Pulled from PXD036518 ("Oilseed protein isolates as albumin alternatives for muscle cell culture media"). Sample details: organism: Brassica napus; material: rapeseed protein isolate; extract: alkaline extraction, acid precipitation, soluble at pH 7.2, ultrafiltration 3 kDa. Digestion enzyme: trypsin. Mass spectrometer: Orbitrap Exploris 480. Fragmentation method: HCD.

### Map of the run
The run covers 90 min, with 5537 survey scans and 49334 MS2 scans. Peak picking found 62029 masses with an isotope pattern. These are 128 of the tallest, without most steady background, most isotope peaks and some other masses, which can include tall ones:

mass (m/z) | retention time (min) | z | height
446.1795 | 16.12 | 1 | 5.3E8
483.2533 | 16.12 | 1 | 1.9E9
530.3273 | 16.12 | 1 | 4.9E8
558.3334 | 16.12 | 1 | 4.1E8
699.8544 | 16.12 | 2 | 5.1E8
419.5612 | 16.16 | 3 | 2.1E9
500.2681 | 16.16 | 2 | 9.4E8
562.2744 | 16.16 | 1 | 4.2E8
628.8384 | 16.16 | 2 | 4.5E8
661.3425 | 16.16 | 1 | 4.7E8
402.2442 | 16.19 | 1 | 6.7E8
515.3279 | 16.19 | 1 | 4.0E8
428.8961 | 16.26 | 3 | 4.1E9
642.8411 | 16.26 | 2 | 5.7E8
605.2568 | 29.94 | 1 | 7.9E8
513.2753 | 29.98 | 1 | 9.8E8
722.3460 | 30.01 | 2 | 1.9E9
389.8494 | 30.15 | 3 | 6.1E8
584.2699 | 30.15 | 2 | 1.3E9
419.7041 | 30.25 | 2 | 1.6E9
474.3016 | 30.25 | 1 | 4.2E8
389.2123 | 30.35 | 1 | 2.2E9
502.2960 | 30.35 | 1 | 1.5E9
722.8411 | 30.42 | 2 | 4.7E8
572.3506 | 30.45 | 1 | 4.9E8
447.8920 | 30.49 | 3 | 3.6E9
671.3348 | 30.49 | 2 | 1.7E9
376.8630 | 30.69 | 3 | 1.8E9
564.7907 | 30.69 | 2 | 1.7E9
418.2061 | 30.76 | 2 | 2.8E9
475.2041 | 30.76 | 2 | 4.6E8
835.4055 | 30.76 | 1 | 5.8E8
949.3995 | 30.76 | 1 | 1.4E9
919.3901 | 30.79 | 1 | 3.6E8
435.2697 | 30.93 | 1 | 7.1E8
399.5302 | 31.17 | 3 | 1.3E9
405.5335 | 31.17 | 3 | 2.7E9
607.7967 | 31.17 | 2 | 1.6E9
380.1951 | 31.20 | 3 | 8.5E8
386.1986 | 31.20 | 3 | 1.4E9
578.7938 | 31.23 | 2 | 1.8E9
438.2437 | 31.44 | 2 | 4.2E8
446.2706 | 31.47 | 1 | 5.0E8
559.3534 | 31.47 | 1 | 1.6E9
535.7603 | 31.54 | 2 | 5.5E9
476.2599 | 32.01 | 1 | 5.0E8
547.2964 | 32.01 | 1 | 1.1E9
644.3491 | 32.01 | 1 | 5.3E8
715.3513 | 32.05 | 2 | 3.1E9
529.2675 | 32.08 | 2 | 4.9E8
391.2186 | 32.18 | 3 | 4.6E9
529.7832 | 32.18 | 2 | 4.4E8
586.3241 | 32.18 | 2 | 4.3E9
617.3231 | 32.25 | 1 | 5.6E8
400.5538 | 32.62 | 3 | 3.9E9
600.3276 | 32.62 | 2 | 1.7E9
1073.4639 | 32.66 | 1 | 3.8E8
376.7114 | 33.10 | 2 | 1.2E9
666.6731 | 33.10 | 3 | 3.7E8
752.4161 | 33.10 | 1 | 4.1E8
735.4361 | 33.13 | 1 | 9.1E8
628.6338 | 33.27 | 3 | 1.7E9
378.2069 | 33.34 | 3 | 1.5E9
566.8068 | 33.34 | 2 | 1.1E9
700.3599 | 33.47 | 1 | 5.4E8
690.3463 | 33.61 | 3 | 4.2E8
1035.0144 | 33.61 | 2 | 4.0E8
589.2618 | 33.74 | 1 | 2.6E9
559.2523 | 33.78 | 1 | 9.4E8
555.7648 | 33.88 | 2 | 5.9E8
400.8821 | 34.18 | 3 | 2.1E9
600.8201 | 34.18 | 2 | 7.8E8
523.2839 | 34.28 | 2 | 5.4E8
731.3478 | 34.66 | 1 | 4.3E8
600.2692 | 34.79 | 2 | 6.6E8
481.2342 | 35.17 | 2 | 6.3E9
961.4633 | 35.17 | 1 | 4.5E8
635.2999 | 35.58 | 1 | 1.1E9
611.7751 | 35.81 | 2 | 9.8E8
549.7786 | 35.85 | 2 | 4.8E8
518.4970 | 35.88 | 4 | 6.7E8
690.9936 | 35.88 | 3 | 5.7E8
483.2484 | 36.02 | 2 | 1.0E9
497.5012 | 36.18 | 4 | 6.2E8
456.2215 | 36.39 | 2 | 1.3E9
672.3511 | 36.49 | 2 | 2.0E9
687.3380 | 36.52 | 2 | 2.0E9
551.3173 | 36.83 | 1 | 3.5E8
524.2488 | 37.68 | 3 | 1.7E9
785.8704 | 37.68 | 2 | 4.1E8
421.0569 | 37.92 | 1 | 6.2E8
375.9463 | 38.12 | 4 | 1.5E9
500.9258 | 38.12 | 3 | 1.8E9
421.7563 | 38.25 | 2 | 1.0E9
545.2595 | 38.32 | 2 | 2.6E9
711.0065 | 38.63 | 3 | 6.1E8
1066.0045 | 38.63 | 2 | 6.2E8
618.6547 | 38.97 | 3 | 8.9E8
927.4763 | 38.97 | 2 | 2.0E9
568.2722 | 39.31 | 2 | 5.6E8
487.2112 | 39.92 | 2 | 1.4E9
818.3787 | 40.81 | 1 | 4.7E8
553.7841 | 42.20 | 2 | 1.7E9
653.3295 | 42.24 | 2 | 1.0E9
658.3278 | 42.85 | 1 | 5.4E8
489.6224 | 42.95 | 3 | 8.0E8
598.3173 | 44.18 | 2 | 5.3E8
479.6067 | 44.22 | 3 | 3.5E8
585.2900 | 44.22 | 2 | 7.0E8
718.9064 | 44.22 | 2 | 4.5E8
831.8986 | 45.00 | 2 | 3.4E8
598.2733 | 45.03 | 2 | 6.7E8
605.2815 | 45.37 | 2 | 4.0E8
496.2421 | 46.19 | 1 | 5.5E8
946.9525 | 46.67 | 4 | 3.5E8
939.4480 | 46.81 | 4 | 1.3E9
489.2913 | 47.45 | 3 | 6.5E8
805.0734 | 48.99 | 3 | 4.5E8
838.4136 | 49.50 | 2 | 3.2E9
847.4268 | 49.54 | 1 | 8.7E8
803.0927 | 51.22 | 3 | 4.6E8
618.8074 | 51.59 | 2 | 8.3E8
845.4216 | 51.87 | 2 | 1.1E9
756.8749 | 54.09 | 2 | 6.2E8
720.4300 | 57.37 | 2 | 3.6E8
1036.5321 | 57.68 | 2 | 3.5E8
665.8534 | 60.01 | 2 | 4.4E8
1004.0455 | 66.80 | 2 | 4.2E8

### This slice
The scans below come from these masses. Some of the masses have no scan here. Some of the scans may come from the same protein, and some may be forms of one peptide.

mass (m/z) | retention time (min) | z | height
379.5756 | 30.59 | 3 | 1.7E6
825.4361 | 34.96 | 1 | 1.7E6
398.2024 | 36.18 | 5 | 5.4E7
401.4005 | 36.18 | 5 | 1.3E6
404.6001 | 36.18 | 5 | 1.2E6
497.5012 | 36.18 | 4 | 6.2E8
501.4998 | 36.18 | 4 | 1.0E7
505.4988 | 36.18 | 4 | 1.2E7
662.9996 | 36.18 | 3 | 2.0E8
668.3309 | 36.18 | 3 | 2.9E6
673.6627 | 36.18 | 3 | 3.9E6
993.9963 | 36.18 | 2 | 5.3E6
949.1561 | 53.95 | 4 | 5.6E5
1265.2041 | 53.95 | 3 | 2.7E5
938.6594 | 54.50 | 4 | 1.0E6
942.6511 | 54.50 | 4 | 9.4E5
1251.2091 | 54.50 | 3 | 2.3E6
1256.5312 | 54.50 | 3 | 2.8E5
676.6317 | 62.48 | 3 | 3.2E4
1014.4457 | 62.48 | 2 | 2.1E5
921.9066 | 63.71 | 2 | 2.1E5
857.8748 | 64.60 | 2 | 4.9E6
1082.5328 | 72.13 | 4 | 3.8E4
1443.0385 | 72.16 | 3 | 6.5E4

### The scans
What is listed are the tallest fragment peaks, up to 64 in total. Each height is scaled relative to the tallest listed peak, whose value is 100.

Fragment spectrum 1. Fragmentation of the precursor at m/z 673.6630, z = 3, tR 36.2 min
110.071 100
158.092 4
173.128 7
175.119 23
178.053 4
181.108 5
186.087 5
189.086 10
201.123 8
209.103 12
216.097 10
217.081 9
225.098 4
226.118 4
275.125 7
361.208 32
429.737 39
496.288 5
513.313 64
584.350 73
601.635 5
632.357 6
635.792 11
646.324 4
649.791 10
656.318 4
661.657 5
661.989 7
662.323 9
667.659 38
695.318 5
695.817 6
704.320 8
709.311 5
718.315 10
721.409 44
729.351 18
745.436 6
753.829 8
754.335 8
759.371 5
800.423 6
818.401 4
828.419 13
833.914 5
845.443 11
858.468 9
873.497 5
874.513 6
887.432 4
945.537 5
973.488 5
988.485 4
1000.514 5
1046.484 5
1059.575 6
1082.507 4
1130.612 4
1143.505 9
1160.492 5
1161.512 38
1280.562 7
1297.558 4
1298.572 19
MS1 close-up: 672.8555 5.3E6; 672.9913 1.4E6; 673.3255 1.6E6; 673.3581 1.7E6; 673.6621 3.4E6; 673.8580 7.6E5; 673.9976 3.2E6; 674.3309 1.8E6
Candidates:
#1 SEGGRIEVW(+31.99)DHHAPQLR, fairly confident, 90%
From: Cruciferin CRU4 (CRU4, P33522)
Labelled peaks:
Imm-H	110.071
y5	584.350
y4	513.313
y6	721.409
y7++	429.737
precursor-H2O+++	667.659
b10	1161.512
y6++	361.208
y1	175.119
b11	1298.572
b7	729.351
b8	828.419
internal-HA	209.103
b12++	718.315
a2	189.086
b11++	649.791
b2	217.081
b10-H2O	1143.505
y7	858.468
internal-HH	275.125
b11-H2O	1280.562
a8	800.423
internal-HA-CO	181.108
y15+++	601.635
y4-NH3	496.288
b9	1046.484
y8	973.488
b12-H2O++	709.311
y1-NH3	158.092
internal-PQ	226.118

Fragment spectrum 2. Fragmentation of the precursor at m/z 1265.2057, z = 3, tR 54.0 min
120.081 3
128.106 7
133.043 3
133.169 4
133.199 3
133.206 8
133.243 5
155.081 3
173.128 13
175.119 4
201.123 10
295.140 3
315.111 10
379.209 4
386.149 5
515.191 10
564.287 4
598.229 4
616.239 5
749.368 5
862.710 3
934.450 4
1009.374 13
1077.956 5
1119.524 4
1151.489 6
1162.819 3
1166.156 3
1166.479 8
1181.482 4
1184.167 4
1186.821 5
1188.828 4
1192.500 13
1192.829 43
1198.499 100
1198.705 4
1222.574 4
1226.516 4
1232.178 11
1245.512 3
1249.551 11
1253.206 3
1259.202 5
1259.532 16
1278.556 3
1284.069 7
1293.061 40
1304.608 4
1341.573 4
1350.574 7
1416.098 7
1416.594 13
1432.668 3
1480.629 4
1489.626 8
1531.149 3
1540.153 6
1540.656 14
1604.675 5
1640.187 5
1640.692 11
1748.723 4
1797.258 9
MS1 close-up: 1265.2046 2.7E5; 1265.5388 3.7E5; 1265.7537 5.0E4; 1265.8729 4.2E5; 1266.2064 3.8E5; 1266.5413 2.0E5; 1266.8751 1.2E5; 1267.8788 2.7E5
Candidates:
#1 VTPGC(+57.02)AETFMDSPVFGQGQGQEQGQGQGQGQGQGFR and a potassium ion in place of a proton (+37.956 Da), position not fixed by the fragments, fairly confident, 90%
From: a variant or close relative of Cruciferin CRU4 (CRU4, P33522)
Labelled peaks:
y34+++	1198.499
y25++	1293.061
precursor-NH3+++	1259.532
y29++ 13C	1540.656
a2	173.128
y27++ 13C	1416.594
y23-NH3++	1192.500
y31++ 13C	1640.692
y24++	1249.551
y35+++	1232.178
internal-PGC(+57.02)AE	515.191
b2	201.123
internal-PGC(+57.02)	315.111
y34++	1797.258
y28++	1489.626
y26++	1350.574
y25-H2O++	1284.069
y27++	1416.098
y22++	1151.489
y29++	1540.153
internal-PGC(+57.02)AET	616.239
y30++	1604.675
y31++	1640.187
internal-PGC(+57.02)A	386.149
y21++	1077.956
precursor-H2O+++	1259.202
y7	749.368
y9	934.450
y13	1304.608
y1	175.119
y26-H2O++	1341.573
y5	564.287
y11	1119.524
y3	379.209
y33++	1748.723
y28-H2O++	1480.629
y14	1432.668
y29-H2O++	1531.149
Imm-C(cam)	133.043
y33+++	1166.156
internal-PG	155.081
Imm-F	120.081

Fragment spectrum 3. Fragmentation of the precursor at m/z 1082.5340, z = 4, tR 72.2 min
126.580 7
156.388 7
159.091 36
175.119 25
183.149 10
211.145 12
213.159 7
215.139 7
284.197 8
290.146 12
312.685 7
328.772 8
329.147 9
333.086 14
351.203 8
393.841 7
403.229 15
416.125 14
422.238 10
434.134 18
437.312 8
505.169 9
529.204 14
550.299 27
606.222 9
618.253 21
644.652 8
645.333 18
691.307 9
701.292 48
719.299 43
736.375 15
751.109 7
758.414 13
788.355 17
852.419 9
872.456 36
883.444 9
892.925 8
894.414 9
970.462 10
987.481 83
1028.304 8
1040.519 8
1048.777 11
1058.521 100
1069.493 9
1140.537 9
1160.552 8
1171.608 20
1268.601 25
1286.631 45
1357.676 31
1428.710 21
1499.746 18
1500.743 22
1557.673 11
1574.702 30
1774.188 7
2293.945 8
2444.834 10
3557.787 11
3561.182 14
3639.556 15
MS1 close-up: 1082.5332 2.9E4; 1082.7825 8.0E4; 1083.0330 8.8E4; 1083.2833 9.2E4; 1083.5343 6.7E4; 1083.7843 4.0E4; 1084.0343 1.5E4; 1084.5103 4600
Candidates:
#1 C(+57.02)GDTIATPPGVAQWFYNNGNEPLILVAAADIAN(+0.98)NLNQLDR, confident, 98%
From: a variant or close relative of Cruciferin CRU4 (CRU4, P33522)
Labelled peaks:
y9	1058.521
y8	987.481
b7-H2O	701.292
y11	1286.631
b7	719.299
Imm-W	159.091
y7	872.456
y12	1357.676
internal-PPGVAQ	550.299
b13	1268.601
y1	175.119
y14 13C	1500.743
b6	618.253
y13	1428.710
y10	1171.608
y14	1499.746
b4	434.134
y5	645.333
y3	403.229
b5-H2O	529.204
b3	333.086
b4-H2O	416.125
y6	758.414
y2	290.146
internal-PL	211.145
internal-PPGVA	422.238
y8-NH3	970.462
internal-PL-CO	183.149
a7	691.307
internal-AAAD	329.147
b11	1069.493
b12	1140.537
y9-H2O	1040.519
internal-PLIL	437.312
internal-LVA	284.197
internal-PPGV	351.203
internal-LV	213.159
internal-TI	215.139

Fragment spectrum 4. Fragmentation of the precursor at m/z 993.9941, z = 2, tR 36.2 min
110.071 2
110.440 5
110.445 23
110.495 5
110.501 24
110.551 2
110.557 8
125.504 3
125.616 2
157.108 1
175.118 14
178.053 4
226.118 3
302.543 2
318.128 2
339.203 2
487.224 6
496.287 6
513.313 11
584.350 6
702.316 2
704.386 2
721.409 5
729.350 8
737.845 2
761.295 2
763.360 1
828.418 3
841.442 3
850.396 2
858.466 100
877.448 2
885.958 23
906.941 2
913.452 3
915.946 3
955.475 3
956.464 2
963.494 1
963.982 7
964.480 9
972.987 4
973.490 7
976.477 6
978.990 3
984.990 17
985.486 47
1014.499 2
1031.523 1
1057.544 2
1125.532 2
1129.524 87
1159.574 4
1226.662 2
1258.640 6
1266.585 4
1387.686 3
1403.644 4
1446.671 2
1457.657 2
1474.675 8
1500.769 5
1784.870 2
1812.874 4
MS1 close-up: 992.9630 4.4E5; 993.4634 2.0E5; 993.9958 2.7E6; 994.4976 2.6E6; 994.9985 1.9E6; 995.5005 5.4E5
Relative to scan 1, the neutral mass is about 31.99 Da lighter. Recurring here: that scan's b7, b8, y1, y4, y5, y6, y7 and y8. Shifted by that mass: that scan's b9 to 1014.499, b10 to 1129.524, b11 to 1266.585.
Candidates:
#1 SEGGRIEVWDHHAPQLR, confident, 99%
From: Cruciferin CRU4 (CRU4, P33522)
Labelled peaks:
y7	858.466
b10	1129.524
precursor-NH3++	985.486
y15++	885.958
precursor-H2O++	984.990
y1	175.118
y4	513.313
b13	1474.675
b7	729.350
y8	973.490
y4-NH3	496.287
y10	1258.640
y5	584.350
b5	487.224
y6	721.409
y12	1500.769
b16	1812.874
y9	1159.574
b12	1403.644
b11	1266.585
y8-H2O	955.475
y7-NH3	841.442
internal-PQ	226.118
y11	1387.686
b8	828.418
b13++	737.845
b9	1014.499
y15-NH3++	877.448
y8-NH3	956.464
b13-NH3	1457.657
Imm-H	110.071
internal-PQL	339.203
y6-NH3	704.386
b16++	906.941
a16	1784.870
b15++	850.396
y1-H2O	157.108

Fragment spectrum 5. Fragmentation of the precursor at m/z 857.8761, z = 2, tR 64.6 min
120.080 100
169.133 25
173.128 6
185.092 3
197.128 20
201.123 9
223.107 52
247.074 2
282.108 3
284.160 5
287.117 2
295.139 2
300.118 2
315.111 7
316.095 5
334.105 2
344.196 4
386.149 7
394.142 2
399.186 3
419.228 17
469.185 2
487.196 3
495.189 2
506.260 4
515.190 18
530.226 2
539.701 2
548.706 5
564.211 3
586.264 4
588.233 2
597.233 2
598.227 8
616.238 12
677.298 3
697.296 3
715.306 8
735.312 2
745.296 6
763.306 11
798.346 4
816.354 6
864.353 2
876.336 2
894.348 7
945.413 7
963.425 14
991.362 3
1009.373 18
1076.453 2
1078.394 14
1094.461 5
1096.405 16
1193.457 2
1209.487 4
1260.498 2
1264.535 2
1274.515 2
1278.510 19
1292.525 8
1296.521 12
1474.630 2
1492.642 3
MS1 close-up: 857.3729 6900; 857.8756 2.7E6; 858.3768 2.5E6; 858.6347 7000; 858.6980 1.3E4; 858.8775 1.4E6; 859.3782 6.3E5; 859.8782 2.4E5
Candidates:
#1 VTPGC(+57.02)AETFMDSPVFG, confident, 99%
From: a variant or close relative of Cruciferin CRU4 (CRU4, P33522)
Labelled peaks:
Imm-F	120.080
y2	223.107
internal-PV-CO	169.133
internal-PV	197.128
b12-H2O	1278.510
internal-PGC(+57.02)AE	515.190
y4	419.228
b9	963.425
b12	1296.521
internal-PGC(+57.02)AET	616.238
b2	201.123
b7	715.306
internal-PGC(+57.02)	315.111
internal-PGC(+57.02)A	386.149
b9-H2O	945.413
a2	173.128
b8	816.354
b10	1094.461
internal-SPV	284.160
internal-MDS-H2O	316.095
internal-PVF	344.196
b11	1209.487
b8-H2O	798.346
b6	586.264
y5	506.260
internal-DSPV	399.186
b7-H2O	697.296
b14	1492.642
internal-SP	185.092
internal-DSP-H2O	282.108
internal-DSP	300.118
internal-FMD	394.142
internal-MDS	334.105
internal-MD	247.074
b14-H2O	1474.630
internal-TFMD	495.189
b10-H2O	1076.453

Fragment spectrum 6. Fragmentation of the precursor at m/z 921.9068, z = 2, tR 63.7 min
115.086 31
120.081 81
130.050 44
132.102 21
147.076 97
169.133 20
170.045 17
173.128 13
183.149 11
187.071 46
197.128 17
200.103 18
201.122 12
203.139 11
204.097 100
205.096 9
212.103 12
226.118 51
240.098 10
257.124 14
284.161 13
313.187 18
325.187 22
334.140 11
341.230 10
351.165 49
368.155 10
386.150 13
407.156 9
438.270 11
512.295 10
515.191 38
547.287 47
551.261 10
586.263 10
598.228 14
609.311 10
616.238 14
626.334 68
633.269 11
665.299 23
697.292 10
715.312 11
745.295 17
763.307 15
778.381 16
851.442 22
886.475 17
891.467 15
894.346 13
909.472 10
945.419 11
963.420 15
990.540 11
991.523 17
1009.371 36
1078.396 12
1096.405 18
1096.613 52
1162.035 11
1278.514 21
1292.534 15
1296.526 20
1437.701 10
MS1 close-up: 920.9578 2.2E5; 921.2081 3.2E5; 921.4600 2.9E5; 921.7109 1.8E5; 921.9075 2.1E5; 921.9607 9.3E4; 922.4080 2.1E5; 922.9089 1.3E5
Relative to scan 5, the neutral mass is about 128.06 Da heavier. Recurring here: that scan's b2, b6, b7, b9 and b12. Moved by the same mass: that scan's y2 to 351.165 (y3 here), y4 to 547.287 (y5 here).
Candidates:
#1 VTPGC(+57.02)AETFMDSPVFGQ, confident, 99%
From: a variant or close relative of Cruciferin CRU4 (CRU4, P33522)
Labelled peaks:
y2	204.097
y1	147.076
Imm-F	120.081
y3	351.165
y5	547.287
y2-NH3	187.071
y1-NH3	130.050
internal-PGC(+57.02)AE	515.191
b12-H2O	1278.514
internal-PV-CO	169.133
b12	1296.526
internal-PV	197.128
b9	963.420
internal-PGC(+57.02)AET	616.238
internal-SPV	284.161
internal-PGC(+57.02)A	386.150
a2	173.128
b2	201.122
y3-NH3	334.140
b9-H2O	945.419
b7	715.312
b7-H2O	697.292
b6	586.263
internal-FG	205.096

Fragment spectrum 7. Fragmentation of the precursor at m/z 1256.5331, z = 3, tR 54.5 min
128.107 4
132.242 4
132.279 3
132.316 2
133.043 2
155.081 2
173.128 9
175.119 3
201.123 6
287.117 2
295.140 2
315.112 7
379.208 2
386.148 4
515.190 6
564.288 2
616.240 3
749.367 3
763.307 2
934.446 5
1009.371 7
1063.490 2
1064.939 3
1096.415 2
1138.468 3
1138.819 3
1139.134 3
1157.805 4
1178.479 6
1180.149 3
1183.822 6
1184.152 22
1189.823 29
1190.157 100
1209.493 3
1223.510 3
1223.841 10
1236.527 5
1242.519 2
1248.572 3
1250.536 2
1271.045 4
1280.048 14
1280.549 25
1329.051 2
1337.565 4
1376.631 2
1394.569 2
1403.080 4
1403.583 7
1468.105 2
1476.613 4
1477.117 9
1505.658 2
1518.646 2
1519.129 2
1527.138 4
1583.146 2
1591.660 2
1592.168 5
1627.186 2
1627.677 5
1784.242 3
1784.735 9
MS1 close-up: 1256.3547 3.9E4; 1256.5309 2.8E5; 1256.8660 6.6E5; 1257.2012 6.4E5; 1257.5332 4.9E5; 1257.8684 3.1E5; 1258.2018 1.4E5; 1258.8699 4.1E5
Candidates:
#1 VTPGC(+57.02)AETFMDSPVFGQGQSQEQGQEGQGQGQGFR plus a potassium ion in place of a proton (+37.956 Da), site not determined, fairly confident, 90%
From: a variant or close relative of Cruciferin CRU4 (CRU4, P33522)
Labelled peaks:
y33+++ 13C	1190.157
y33+++	1189.823
y24++ 13C	1280.549
y24++	1280.048
y34+++ 13C	1223.841
y33++ 13C	1784.735
y27++ 13C	1477.117
a2	173.128
y26++ 13C	1403.583
internal-PGC(+57.02)	315.112
b2	201.123
internal-PGC(+57.02)AE	515.190
y30++ 13C	1627.677
y23++	1236.527
y29++ 13C	1592.168
y9	934.446
y28++	1527.138
y25++	1337.565
y26++	1403.080
internal-PGC(+57.02)A	386.148
y24-H2O++	1271.045
y27++	1476.613
y21++	1138.468
y7	749.367
y33++	1784.242
y1	175.119
y34+++	1223.510
internal-PGC(+57.02)AET	616.240
y12	1248.572
b11	1209.493
y20++	1064.939
y5	564.288
y30++	1627.186
y28-NH3++	1518.646
y29-NH3++	1583.146
y26-NH3++	1394.569
y13	1376.631
y27-NH3++	1468.105
precursor-H2O+++	1250.536
Imm-C(cam)	133.043
y14-H2O++	763.307
y25-NH3++	1329.051
y3	379.208
y10	1063.490
y29++	1591.660

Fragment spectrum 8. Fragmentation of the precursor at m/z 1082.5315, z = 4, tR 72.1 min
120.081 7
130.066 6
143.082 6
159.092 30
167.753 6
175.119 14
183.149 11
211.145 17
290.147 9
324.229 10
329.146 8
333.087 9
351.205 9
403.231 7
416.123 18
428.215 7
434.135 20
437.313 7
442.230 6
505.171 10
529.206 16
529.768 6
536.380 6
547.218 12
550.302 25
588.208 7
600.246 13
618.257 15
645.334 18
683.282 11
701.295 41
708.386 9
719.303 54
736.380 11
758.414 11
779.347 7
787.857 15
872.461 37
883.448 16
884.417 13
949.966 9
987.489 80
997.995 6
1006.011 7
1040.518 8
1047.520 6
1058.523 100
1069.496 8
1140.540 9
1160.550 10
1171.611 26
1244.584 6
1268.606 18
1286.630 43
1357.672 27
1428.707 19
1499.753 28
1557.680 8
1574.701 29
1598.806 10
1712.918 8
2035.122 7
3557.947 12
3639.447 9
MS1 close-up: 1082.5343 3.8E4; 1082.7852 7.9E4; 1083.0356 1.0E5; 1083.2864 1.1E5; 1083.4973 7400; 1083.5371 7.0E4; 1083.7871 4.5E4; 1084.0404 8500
Same precursor as scan 3 and at about the same time. Shared peaks include that scan's y7, y8, y9, y10, y11, y12, y13 and y14.
Candidates:
#1 C(+57.02)GDTIATPPGVAQWFYNNGNEPLILVAAADIAN(+0.98)NLNQLDR, confident, 98%
From: a variant or close relative of Cruciferin CRU4 (CRU4, P33522)
Labelled peaks:
y9	1058.523
y8	987.489
b7	719.303
y11	1286.630
b7-H2O	701.295
y7	872.461
Imm-W	159.092
y14	1499.753
y12	1357.672
y10	1171.611
internal-PPGVAQ	550.302
b4	434.135
y13	1428.707
b4-H2O	416.123
y5	645.334
b13	1268.606
internal-PL	211.145
b5-H2O	529.206
b6	618.257
y1	175.119
b6-H2O	600.246
b5	547.218
internal-PL-CO	183.149
y6	758.414
y15	1598.806
internal-PLI	324.229
y2	290.147
b12	1140.540
internal-PPGV	351.205
b3	333.087
b11	1069.496
internal-AAAD	329.146
y9-H2O	1040.518
internal-PLIL	437.313
y3	403.231
Imm-F	120.081
y19	2035.122
y7-NH3++	428.215
y9++	529.768
internal-PLILV	536.380
internal-AA	143.082

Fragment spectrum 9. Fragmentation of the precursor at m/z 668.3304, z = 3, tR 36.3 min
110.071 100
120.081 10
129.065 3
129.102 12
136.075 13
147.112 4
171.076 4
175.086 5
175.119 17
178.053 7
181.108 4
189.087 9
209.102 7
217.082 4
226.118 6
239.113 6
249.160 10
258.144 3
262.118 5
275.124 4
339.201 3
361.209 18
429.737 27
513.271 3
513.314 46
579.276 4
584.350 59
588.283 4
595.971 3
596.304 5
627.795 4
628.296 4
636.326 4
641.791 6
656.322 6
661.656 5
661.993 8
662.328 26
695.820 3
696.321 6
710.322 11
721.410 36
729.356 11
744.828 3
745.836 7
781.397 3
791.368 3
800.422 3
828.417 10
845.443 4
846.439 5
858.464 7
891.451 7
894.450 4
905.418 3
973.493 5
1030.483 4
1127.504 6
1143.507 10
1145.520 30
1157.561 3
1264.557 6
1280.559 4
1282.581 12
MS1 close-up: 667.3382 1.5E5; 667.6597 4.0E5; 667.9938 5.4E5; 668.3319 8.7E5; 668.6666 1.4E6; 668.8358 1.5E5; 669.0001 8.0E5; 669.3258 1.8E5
Compared with scan 4, this peptide measures about 16.00 Da heavier. The peaks in common include scan 4's b7, b8, y1, y4, y5, y6, y7 and y8. Moved by the same mass, divided by the ion's charge: scan 4's b9 to 1030.483, b10 to 1145.520, b11 to 1282.581, b13++ to 745.836.
Candidates:
#1 SEGGRIEVW(+15.99)DHHAPQLR, fairly confident, 90%
From: Cruciferin CRU4 (CRU4, P33522)
Labelled peaks:
Imm-H	110.071
y5	584.350
y4	513.314
y6	721.410
b10	1145.520
y7++	429.737
precursor-H2O+++	662.328
y6++	361.209
y1	175.119
b11	1282.581
b7	729.356
b12++	710.322
b8	828.417
a2	189.087
b13++	745.836
y7	858.464
internal-HA	209.102
internal-PQ	226.118
b11++	641.791
b10-H2O	1127.504
b11-H2O	1264.557
y8	973.493
y15+++	596.304
b2	217.082
internal-HH	275.124
y9-H2O++	579.276
internal-HA-CO	181.108
y9++	588.283
b9	1030.483
y9-H2O	1157.561
internal-PQL	339.201
a8	800.422

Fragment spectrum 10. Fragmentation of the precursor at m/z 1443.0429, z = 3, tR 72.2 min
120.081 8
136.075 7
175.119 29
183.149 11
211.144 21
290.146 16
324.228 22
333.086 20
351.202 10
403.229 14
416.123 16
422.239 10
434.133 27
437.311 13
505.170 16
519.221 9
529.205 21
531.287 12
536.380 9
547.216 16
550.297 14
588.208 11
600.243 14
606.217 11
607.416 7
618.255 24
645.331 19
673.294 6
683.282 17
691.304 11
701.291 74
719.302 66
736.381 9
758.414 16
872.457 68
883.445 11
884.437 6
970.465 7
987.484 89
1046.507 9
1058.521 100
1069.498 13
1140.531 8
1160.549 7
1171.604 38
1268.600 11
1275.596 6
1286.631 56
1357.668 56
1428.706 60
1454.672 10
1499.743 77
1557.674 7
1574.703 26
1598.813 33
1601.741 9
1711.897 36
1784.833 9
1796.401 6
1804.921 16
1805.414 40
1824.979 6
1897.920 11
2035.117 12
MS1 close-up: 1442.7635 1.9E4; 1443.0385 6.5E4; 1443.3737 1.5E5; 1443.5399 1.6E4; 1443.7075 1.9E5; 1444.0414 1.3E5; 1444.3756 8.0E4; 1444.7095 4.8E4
The same neutral mass as scan 3, at another charge and at about the same time. Shared peaks include that scan's y7, y8, y9, y10, y11, y12, y13 and y14.
Candidates:
#1 C(+57.02)GDTIATPPGVAQWFYNNGNEPLILVAAADIAN(+0.98)NLNQLDR, confident, 98%
From: a variant or close relative of Cruciferin CRU4 (CRU4, P33522)
Labelled peaks:
y9	1058.521
y8	987.484
y14	1499.743
b7-H2O	701.291
y7	872.457
b7	719.302
y13	1428.706
y11	1286.631
y12	1357.668
y33++ 13C	1805.414
y10	1171.604
y16	1711.897
y15	1598.813
y1	175.119
b4	434.133
b6	618.255
internal-PLI	324.228
b5-H2O	529.205
internal-PL	211.144
b3	333.086
y5	645.331
b4-H2O	416.123
b5	547.216
y2	290.146
y6	758.414
y33++	1804.921
b6-H2O	600.243
internal-PPGVAQ	550.297
y3	403.229
b11	1069.498
internal-PLIL	437.311
y19	2035.117
y4	531.287
b13	1268.600
internal-PL-CO	183.149
a7	691.304
b14	1454.672
internal-PPGV	351.202
internal-PPGVA	422.239
internal-PLILV	536.380
a5	519.221
b15	1601.741
Imm-F	120.081
b12	1140.531
Imm-Y	136.075
internal-PLILVA	607.416
y8-NH3	970.465
y17	1824.979
y33-NH3++	1796.401

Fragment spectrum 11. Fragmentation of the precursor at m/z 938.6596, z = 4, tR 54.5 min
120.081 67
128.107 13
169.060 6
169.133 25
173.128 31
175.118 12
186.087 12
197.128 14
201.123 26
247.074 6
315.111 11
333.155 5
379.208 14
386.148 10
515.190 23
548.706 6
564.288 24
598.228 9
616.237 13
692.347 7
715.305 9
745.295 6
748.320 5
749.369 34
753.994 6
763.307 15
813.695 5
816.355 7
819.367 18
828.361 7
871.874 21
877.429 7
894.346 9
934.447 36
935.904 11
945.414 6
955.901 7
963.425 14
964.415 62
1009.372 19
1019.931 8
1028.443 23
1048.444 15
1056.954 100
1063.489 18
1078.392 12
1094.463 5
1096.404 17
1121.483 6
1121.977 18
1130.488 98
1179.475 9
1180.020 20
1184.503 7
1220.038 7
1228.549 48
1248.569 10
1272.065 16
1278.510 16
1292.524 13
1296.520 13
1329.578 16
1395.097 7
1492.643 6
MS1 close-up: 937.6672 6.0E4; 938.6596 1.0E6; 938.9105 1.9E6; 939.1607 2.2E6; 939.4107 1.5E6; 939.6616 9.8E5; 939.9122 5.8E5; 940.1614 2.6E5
Relative to scan 7, this peptide measures about 15.97 Da lighter. Recurring here: scan 7's b2, y1, y3, y5, y7, y9, y10 and y12. Moved by the same mass, divided by the ion's charge: that scan's y20++ to 1056.954, y21++ to 1130.488, y23++ to 1228.549, y24++ to 1272.065, y25++ to 1329.578.
Candidates:
#1 VTPGC(+57.02)AETFMDSPVFGQGQSQEQGQEGQGQGQGFR, carrying a sodium ion in place of a proton (+21.982 Da) at an undetermined site, fairly confident, 90%
From: a variant or close relative of Cruciferin CRU4 (CRU4, P33522)
Labelled peaks:
y20++	1056.954
y21++	1130.488
Imm-F	120.081
y18++	964.415
y23++	1228.549
y9	934.447
y7	749.369
a2	173.128
b2	201.123
internal-PV-CO	169.133
y5	564.288
y19++	1028.443
internal-PGC(+57.02)AE	515.190
y16++	871.874
y22++	1180.020
y10	1063.489
y21-NH3++	1121.977
b12-H2O	1278.510
y25++	1329.578
y24++	1272.065
y20-NH3++	1048.444
b9	963.425
y3	379.208
internal-PV	197.128
b12	1296.520
internal-PGC(+57.02)AET	616.237
internal-GQ	186.087
y1	175.118
internal-PGC(+57.02)	315.111
y17++	935.904
y12	1248.569
internal-PGC(+57.02)A	386.148
b7	715.305
y19-NH3++	1019.931
y18-NH3++	955.901
y26++	1395.097
y15++	828.361
b8	816.355
y8	877.429
y6	692.347
y23-NH3++	1220.038
y21-H2O++	1121.483
b9-H2O	945.414
b14	1492.643
internal-MD	247.074
b10	1094.463
internal-FGQ	333.155

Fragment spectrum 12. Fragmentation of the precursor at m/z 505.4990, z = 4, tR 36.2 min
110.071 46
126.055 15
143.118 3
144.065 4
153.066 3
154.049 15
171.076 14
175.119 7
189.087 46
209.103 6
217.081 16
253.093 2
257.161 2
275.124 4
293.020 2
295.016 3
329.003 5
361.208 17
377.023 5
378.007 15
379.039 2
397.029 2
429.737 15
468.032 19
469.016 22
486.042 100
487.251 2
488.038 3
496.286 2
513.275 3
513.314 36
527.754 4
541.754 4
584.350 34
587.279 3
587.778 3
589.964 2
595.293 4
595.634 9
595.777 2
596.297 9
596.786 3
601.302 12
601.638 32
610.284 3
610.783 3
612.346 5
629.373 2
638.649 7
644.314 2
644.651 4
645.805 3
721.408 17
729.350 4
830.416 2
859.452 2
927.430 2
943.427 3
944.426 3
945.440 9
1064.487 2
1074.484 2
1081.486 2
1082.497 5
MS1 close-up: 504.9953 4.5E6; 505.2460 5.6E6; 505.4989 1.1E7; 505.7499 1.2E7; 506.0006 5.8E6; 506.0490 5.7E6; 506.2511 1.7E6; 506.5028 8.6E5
The same neutral mass as scan 1, at another charge and at about the same time. The peaks in common include scan 1's b7, y1, y4, y5, y6, y6++, y7++ and y15+++.
Candidates:
#1 SEGGRIEVW(+31.99)DHHAPQLR, fairly confident, 85%
#2 something unlisted, doubtful, 15%
From: Cruciferin CRU4 (CRU4, P33522)
Labelled peaks:
a2	189.087
Imm-H	110.071
y4	513.314
y5	584.350
y15+++	601.638
y6	721.408
y6++	361.208
b2	217.081
y7++	429.737
y1	175.119
internal-HA	209.103
b7	729.350
y16+++	644.651
internal-HH	275.124
y9-NH3++	587.778
y9-H2O++	587.279
y8++	487.251
internal-DH	253.093
y4-NH3	496.286
y4++	257.161

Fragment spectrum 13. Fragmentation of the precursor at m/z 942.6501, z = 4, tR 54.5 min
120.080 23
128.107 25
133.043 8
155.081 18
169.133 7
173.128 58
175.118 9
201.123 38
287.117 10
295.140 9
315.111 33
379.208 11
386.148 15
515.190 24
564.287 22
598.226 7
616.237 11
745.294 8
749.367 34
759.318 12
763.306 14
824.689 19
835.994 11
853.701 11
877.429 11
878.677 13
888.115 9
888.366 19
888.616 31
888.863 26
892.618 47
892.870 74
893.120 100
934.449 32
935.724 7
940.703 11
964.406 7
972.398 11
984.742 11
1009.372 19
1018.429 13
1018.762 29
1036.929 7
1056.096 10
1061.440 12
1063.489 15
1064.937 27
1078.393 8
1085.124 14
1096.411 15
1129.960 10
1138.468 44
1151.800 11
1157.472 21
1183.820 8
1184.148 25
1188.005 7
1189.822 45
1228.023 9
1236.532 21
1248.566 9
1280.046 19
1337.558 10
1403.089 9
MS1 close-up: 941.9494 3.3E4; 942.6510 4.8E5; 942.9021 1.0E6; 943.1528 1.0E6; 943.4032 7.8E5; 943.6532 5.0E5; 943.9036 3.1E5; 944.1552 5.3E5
Same neutral mass as scan 7, in a different charge state and at about the same time. The peaks in common include that scan's y10, y12, y20++, y21++, y23++, y24++, y25++ and y26++.
Candidates:
#1 VTPGC(+57.02)AETFMDSPVFGQGQSQEQGQEGQGQGQGFR with a potassium ion in place of a proton (+37.956 Da) (unlocalised), fairly confident, 90%
From: a variant or close relative of Cruciferin CRU4 (CRU4, P33522)
Labelled peaks:
y33++++ 13C2	893.120
y33++++ 13C	892.870
a2	173.128
y33++++	892.618
y21++	1138.468
b2	201.123
y7	749.367
internal-PGC(+57.02)	315.111
y9	934.449
y20++	1064.937
internal-PGC(+57.02)AE	515.190
Imm-F	120.080
y5	564.287
y23++	1236.532
y24++	1280.046
internal-PGC(+57.02)A	386.148
y10	1063.489
y14-H2O++	763.306
y18++	972.398
y3	379.208
internal-PGC(+57.02)AET	616.237
y8	877.429
y21-NH3++	1129.960
y25++	1337.558
y23-NH3++	1228.023
y12	1248.566
y1	175.118
y26++	1403.089
Imm-C(cam)	133.043
y22++	1188.005

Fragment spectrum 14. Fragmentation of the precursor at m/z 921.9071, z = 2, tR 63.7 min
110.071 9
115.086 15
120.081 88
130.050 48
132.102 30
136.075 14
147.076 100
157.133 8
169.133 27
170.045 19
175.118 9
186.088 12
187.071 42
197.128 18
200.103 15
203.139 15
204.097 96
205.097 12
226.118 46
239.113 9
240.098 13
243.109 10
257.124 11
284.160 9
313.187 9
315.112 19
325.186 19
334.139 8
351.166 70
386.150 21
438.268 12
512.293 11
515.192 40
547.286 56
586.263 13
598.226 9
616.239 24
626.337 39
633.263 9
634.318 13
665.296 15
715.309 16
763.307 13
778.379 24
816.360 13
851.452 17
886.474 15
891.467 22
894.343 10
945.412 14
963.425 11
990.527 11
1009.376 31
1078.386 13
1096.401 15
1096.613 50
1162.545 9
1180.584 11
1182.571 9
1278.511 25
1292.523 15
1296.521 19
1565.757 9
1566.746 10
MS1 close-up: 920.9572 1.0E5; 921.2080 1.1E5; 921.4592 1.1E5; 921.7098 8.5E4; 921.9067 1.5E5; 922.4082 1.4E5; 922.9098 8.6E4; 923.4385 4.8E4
Same precursor as scan 6 and at about the same time. Shared peaks include that scan's b6, b7, b9, b12, y1, y2, y3 and y5.
Candidates:
#1 VTPGC(+57.02)AETFMDSPVFGQ, confident, 99%
From: a variant or close relative of Cruciferin CRU4 (CRU4, P33522)
Labelled peaks:
y1	147.076
y2	204.097
Imm-F	120.081
y3	351.166
y5	547.286
y1-NH3	130.050
y2-NH3	187.071
internal-PGC(+57.02)AE	515.192
internal-PV-CO	169.133
b12-H2O	1278.511
internal-PGC(+57.02)AET	616.239
internal-PGC(+57.02)A	386.150
internal-PGC(+57.02)	315.112
b12	1296.521
internal-PV	197.128
b7	715.309
b9-H2O	945.412
y6	634.318
b8	816.360
b6	586.263
internal-FG	205.097
y2-H2O	186.088
b9	963.425
internal-SPV	284.160
y3-NH3	334.139

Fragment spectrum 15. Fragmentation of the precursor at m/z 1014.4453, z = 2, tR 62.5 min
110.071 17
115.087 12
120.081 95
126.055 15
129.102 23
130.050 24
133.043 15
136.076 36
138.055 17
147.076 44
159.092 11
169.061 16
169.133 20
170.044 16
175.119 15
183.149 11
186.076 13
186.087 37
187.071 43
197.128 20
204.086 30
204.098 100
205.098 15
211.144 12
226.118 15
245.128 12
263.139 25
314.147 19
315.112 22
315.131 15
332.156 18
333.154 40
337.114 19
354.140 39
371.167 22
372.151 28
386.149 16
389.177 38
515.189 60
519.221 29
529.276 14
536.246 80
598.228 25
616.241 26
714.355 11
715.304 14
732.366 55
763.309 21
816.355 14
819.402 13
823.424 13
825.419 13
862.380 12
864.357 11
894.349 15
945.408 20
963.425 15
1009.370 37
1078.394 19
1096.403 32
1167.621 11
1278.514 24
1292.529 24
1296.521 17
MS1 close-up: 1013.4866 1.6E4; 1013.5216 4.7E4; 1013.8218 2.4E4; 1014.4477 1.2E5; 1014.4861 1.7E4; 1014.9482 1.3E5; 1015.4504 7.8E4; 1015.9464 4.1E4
Relative to scan 14, this peptide measures about 185.08 Da heavier. Shared peaks include that scan's b7, b8, b9, b12, y1 and y2. Moved by the same mass: that scan's y3 to 536.246 (y5 here), y5 to 732.366 (y7 here), y6 to 819.402 (y8 here).
Candidates:
#1 VTPGC(+57.02)AETFMDSPVFGQGQ, confident, 99%
From: a variant or close relative of Cruciferin CRU4 (CRU4, P33522)
Labelled peaks:
y2	204.098
Imm-F	120.081
y5	536.246
internal-PGC(+57.02)AE	515.189
y7	732.366
y1	147.076
y2-NH3	187.071
internal-FGQ	333.154
y4	389.177
y2-H2O	186.087
y5-NH3	519.221
y4-NH3	372.151
internal-PGC(+57.02)AET	616.241
y1-NH3	130.050
b12-H2O	1278.514
y4-H2O	371.167
internal-PGC(+57.02)	315.112
internal-PV	197.128
b9-H2O	945.408
internal-PV-CO	169.133
y3-H2O	314.147
y3	332.156
b12	1296.521
internal-PGC(+57.02)A	386.149
b9	963.425
internal-FG	205.098
Imm-C(cam)	133.043
y3-NH3	315.131
b8	816.355
internal-PVFGQ	529.276
b7	715.304
y8	819.402

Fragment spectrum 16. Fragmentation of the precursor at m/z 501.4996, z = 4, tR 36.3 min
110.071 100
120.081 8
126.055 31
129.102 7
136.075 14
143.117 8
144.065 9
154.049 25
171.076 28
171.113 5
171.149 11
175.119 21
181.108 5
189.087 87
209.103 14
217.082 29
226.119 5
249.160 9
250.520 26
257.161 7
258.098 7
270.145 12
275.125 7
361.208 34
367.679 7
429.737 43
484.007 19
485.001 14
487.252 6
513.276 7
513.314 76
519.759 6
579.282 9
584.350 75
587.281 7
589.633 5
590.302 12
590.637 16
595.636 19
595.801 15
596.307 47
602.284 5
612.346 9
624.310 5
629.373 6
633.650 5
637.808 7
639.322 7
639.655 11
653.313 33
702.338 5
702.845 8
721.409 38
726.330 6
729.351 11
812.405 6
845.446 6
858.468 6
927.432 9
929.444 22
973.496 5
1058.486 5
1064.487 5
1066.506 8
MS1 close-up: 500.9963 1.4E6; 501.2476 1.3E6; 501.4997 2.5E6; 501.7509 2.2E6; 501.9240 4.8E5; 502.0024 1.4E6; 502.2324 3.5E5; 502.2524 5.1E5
Same neutral mass as scan 9, at another charge and at about the same time. Recurring here: that scan's y4, y5, y6, y6++, y7, y7++, y8 and y15+++.
Candidates:
#1 SEGGRIEVW(+15.99)DHHAPQLR, leaning, 75%
#2 something unlisted, doubtful, 25%
From: Cruciferin CRU4 (CRU4, P33522), if the peptide is right
Labelled peaks:
Imm-H	110.071
a2	189.087
y4	513.314
y5	584.350
y15+++	596.307
y7++	429.737
y6	721.409
y6++	361.208
b2	217.082
y1	175.119
internal-HA	209.103
y16+++ 13C	639.655
b7	729.351
y9-H2O++	579.282
y11++ 13C	702.845
y4++	257.161
internal-HH	275.125
y16+++	639.322
y7	858.468
y8++	487.252
internal-PQ	226.119
y8	973.496
internal-HA-CO	181.108
y11++	702.338

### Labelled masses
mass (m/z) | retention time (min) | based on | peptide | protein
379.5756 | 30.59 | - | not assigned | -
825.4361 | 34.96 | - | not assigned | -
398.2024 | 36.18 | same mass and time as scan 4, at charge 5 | SEGGRIEVWDHHAPQLR | CRU4
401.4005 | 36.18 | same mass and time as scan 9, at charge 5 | SEGGRIEVW(+15.99)DHHAPQLR | CRU4
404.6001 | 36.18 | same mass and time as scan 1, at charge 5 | SEGGRIEVW(+31.99)DHHAPQLR | CRU4
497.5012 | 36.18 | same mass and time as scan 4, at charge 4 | SEGGRIEVWDHHAPQLR | CRU4
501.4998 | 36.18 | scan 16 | SEGGRIEVW(+15.99)DHHAPQLR (uncertain) | CRU4, if the peptide is right
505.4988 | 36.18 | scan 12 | SEGGRIEVW(+31.99)DHHAPQLR | CRU4
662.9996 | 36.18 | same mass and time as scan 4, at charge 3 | SEGGRIEVWDHHAPQLR | CRU4
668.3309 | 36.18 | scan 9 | SEGGRIEVW(+15.99)DHHAPQLR | CRU4
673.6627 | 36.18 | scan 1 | SEGGRIEVW(+31.99)DHHAPQLR | CRU4
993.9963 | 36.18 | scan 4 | SEGGRIEVWDHHAPQLR | CRU4
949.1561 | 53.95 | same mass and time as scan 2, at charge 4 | VTPGC(+57.02)AETFMDSPVFGQGQGQEQGQGQGQGQGQGFR and a potassium ion in place of a proton (+37.956 Da), position not fixed by the fragments | a variant or close relative of CRU4
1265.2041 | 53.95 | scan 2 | VTPGC(+57.02)AETFMDSPVFGQGQGQEQGQGQGQGQGQGFR with a potassium ion in place of a proton (+37.956 Da) (unlocalised) | a variant or close relative of CRU4
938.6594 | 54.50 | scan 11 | VTPGC(+57.02)AETFMDSPVFGQGQSQEQGQEGQGQGQGFR and a sodium ion in place of a proton (+21.982 Da), position not fixed by the fragments | a variant or close relative of CRU4
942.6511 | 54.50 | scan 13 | VTPGC(+57.02)AETFMDSPVFGQGQSQEQGQEGQGQGQGFR, carrying a potassium ion in place of a proton (+37.956 Da) at an undetermined site | a variant or close relative of CRU4
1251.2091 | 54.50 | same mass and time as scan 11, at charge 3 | VTPGC(+57.02)AETFMDSPVFGQGQSQEQGQEGQGQGQGFR, carrying a sodium ion in place of a proton (+21.982 Da) at an undetermined site | a variant or close relative of CRU4
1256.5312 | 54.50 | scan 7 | VTPGC(+57.02)AETFMDSPVFGQGQSQEQGQEGQGQGQGFR, carrying a potassium ion in place of a proton (+37.956 Da) at an undetermined site | a variant or close relative of CRU4
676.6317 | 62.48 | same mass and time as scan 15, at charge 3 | VTPGC(+57.02)AETFMDSPVFGQGQ | a variant or close relative of CRU4
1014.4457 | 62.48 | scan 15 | VTPGC(+57.02)AETFMDSPVFGQGQ | a variant or close relative of CRU4
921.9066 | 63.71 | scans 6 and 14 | VTPGC(+57.02)AETFMDSPVFGQ | a variant or close relative of CRU4
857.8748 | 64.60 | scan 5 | VTPGC(+57.02)AETFMDSPVFG | a variant or close relative of CRU4
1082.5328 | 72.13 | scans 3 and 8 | C(+57.02)GDTIATPPGVAQWFYNNGNEPLILVAAADIAN(+0.98)NLNQLDR | a variant or close relative of CRU4
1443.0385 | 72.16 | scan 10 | C(+57.02)GDTIATPPGVAQWFYNNGNEPLILVAAADIAN(+0.98)NLNQLDR | a variant or close relative of CRU4

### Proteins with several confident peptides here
- Scans 1, 2, 3, 4, 5, 6, 7, 8, 9, 10, 11, 12, 13, 14 and 15: 7 peptides of Cruciferin CRU4 (CRU4, P33522) or of its close relatives. Scan 16 may belong here too.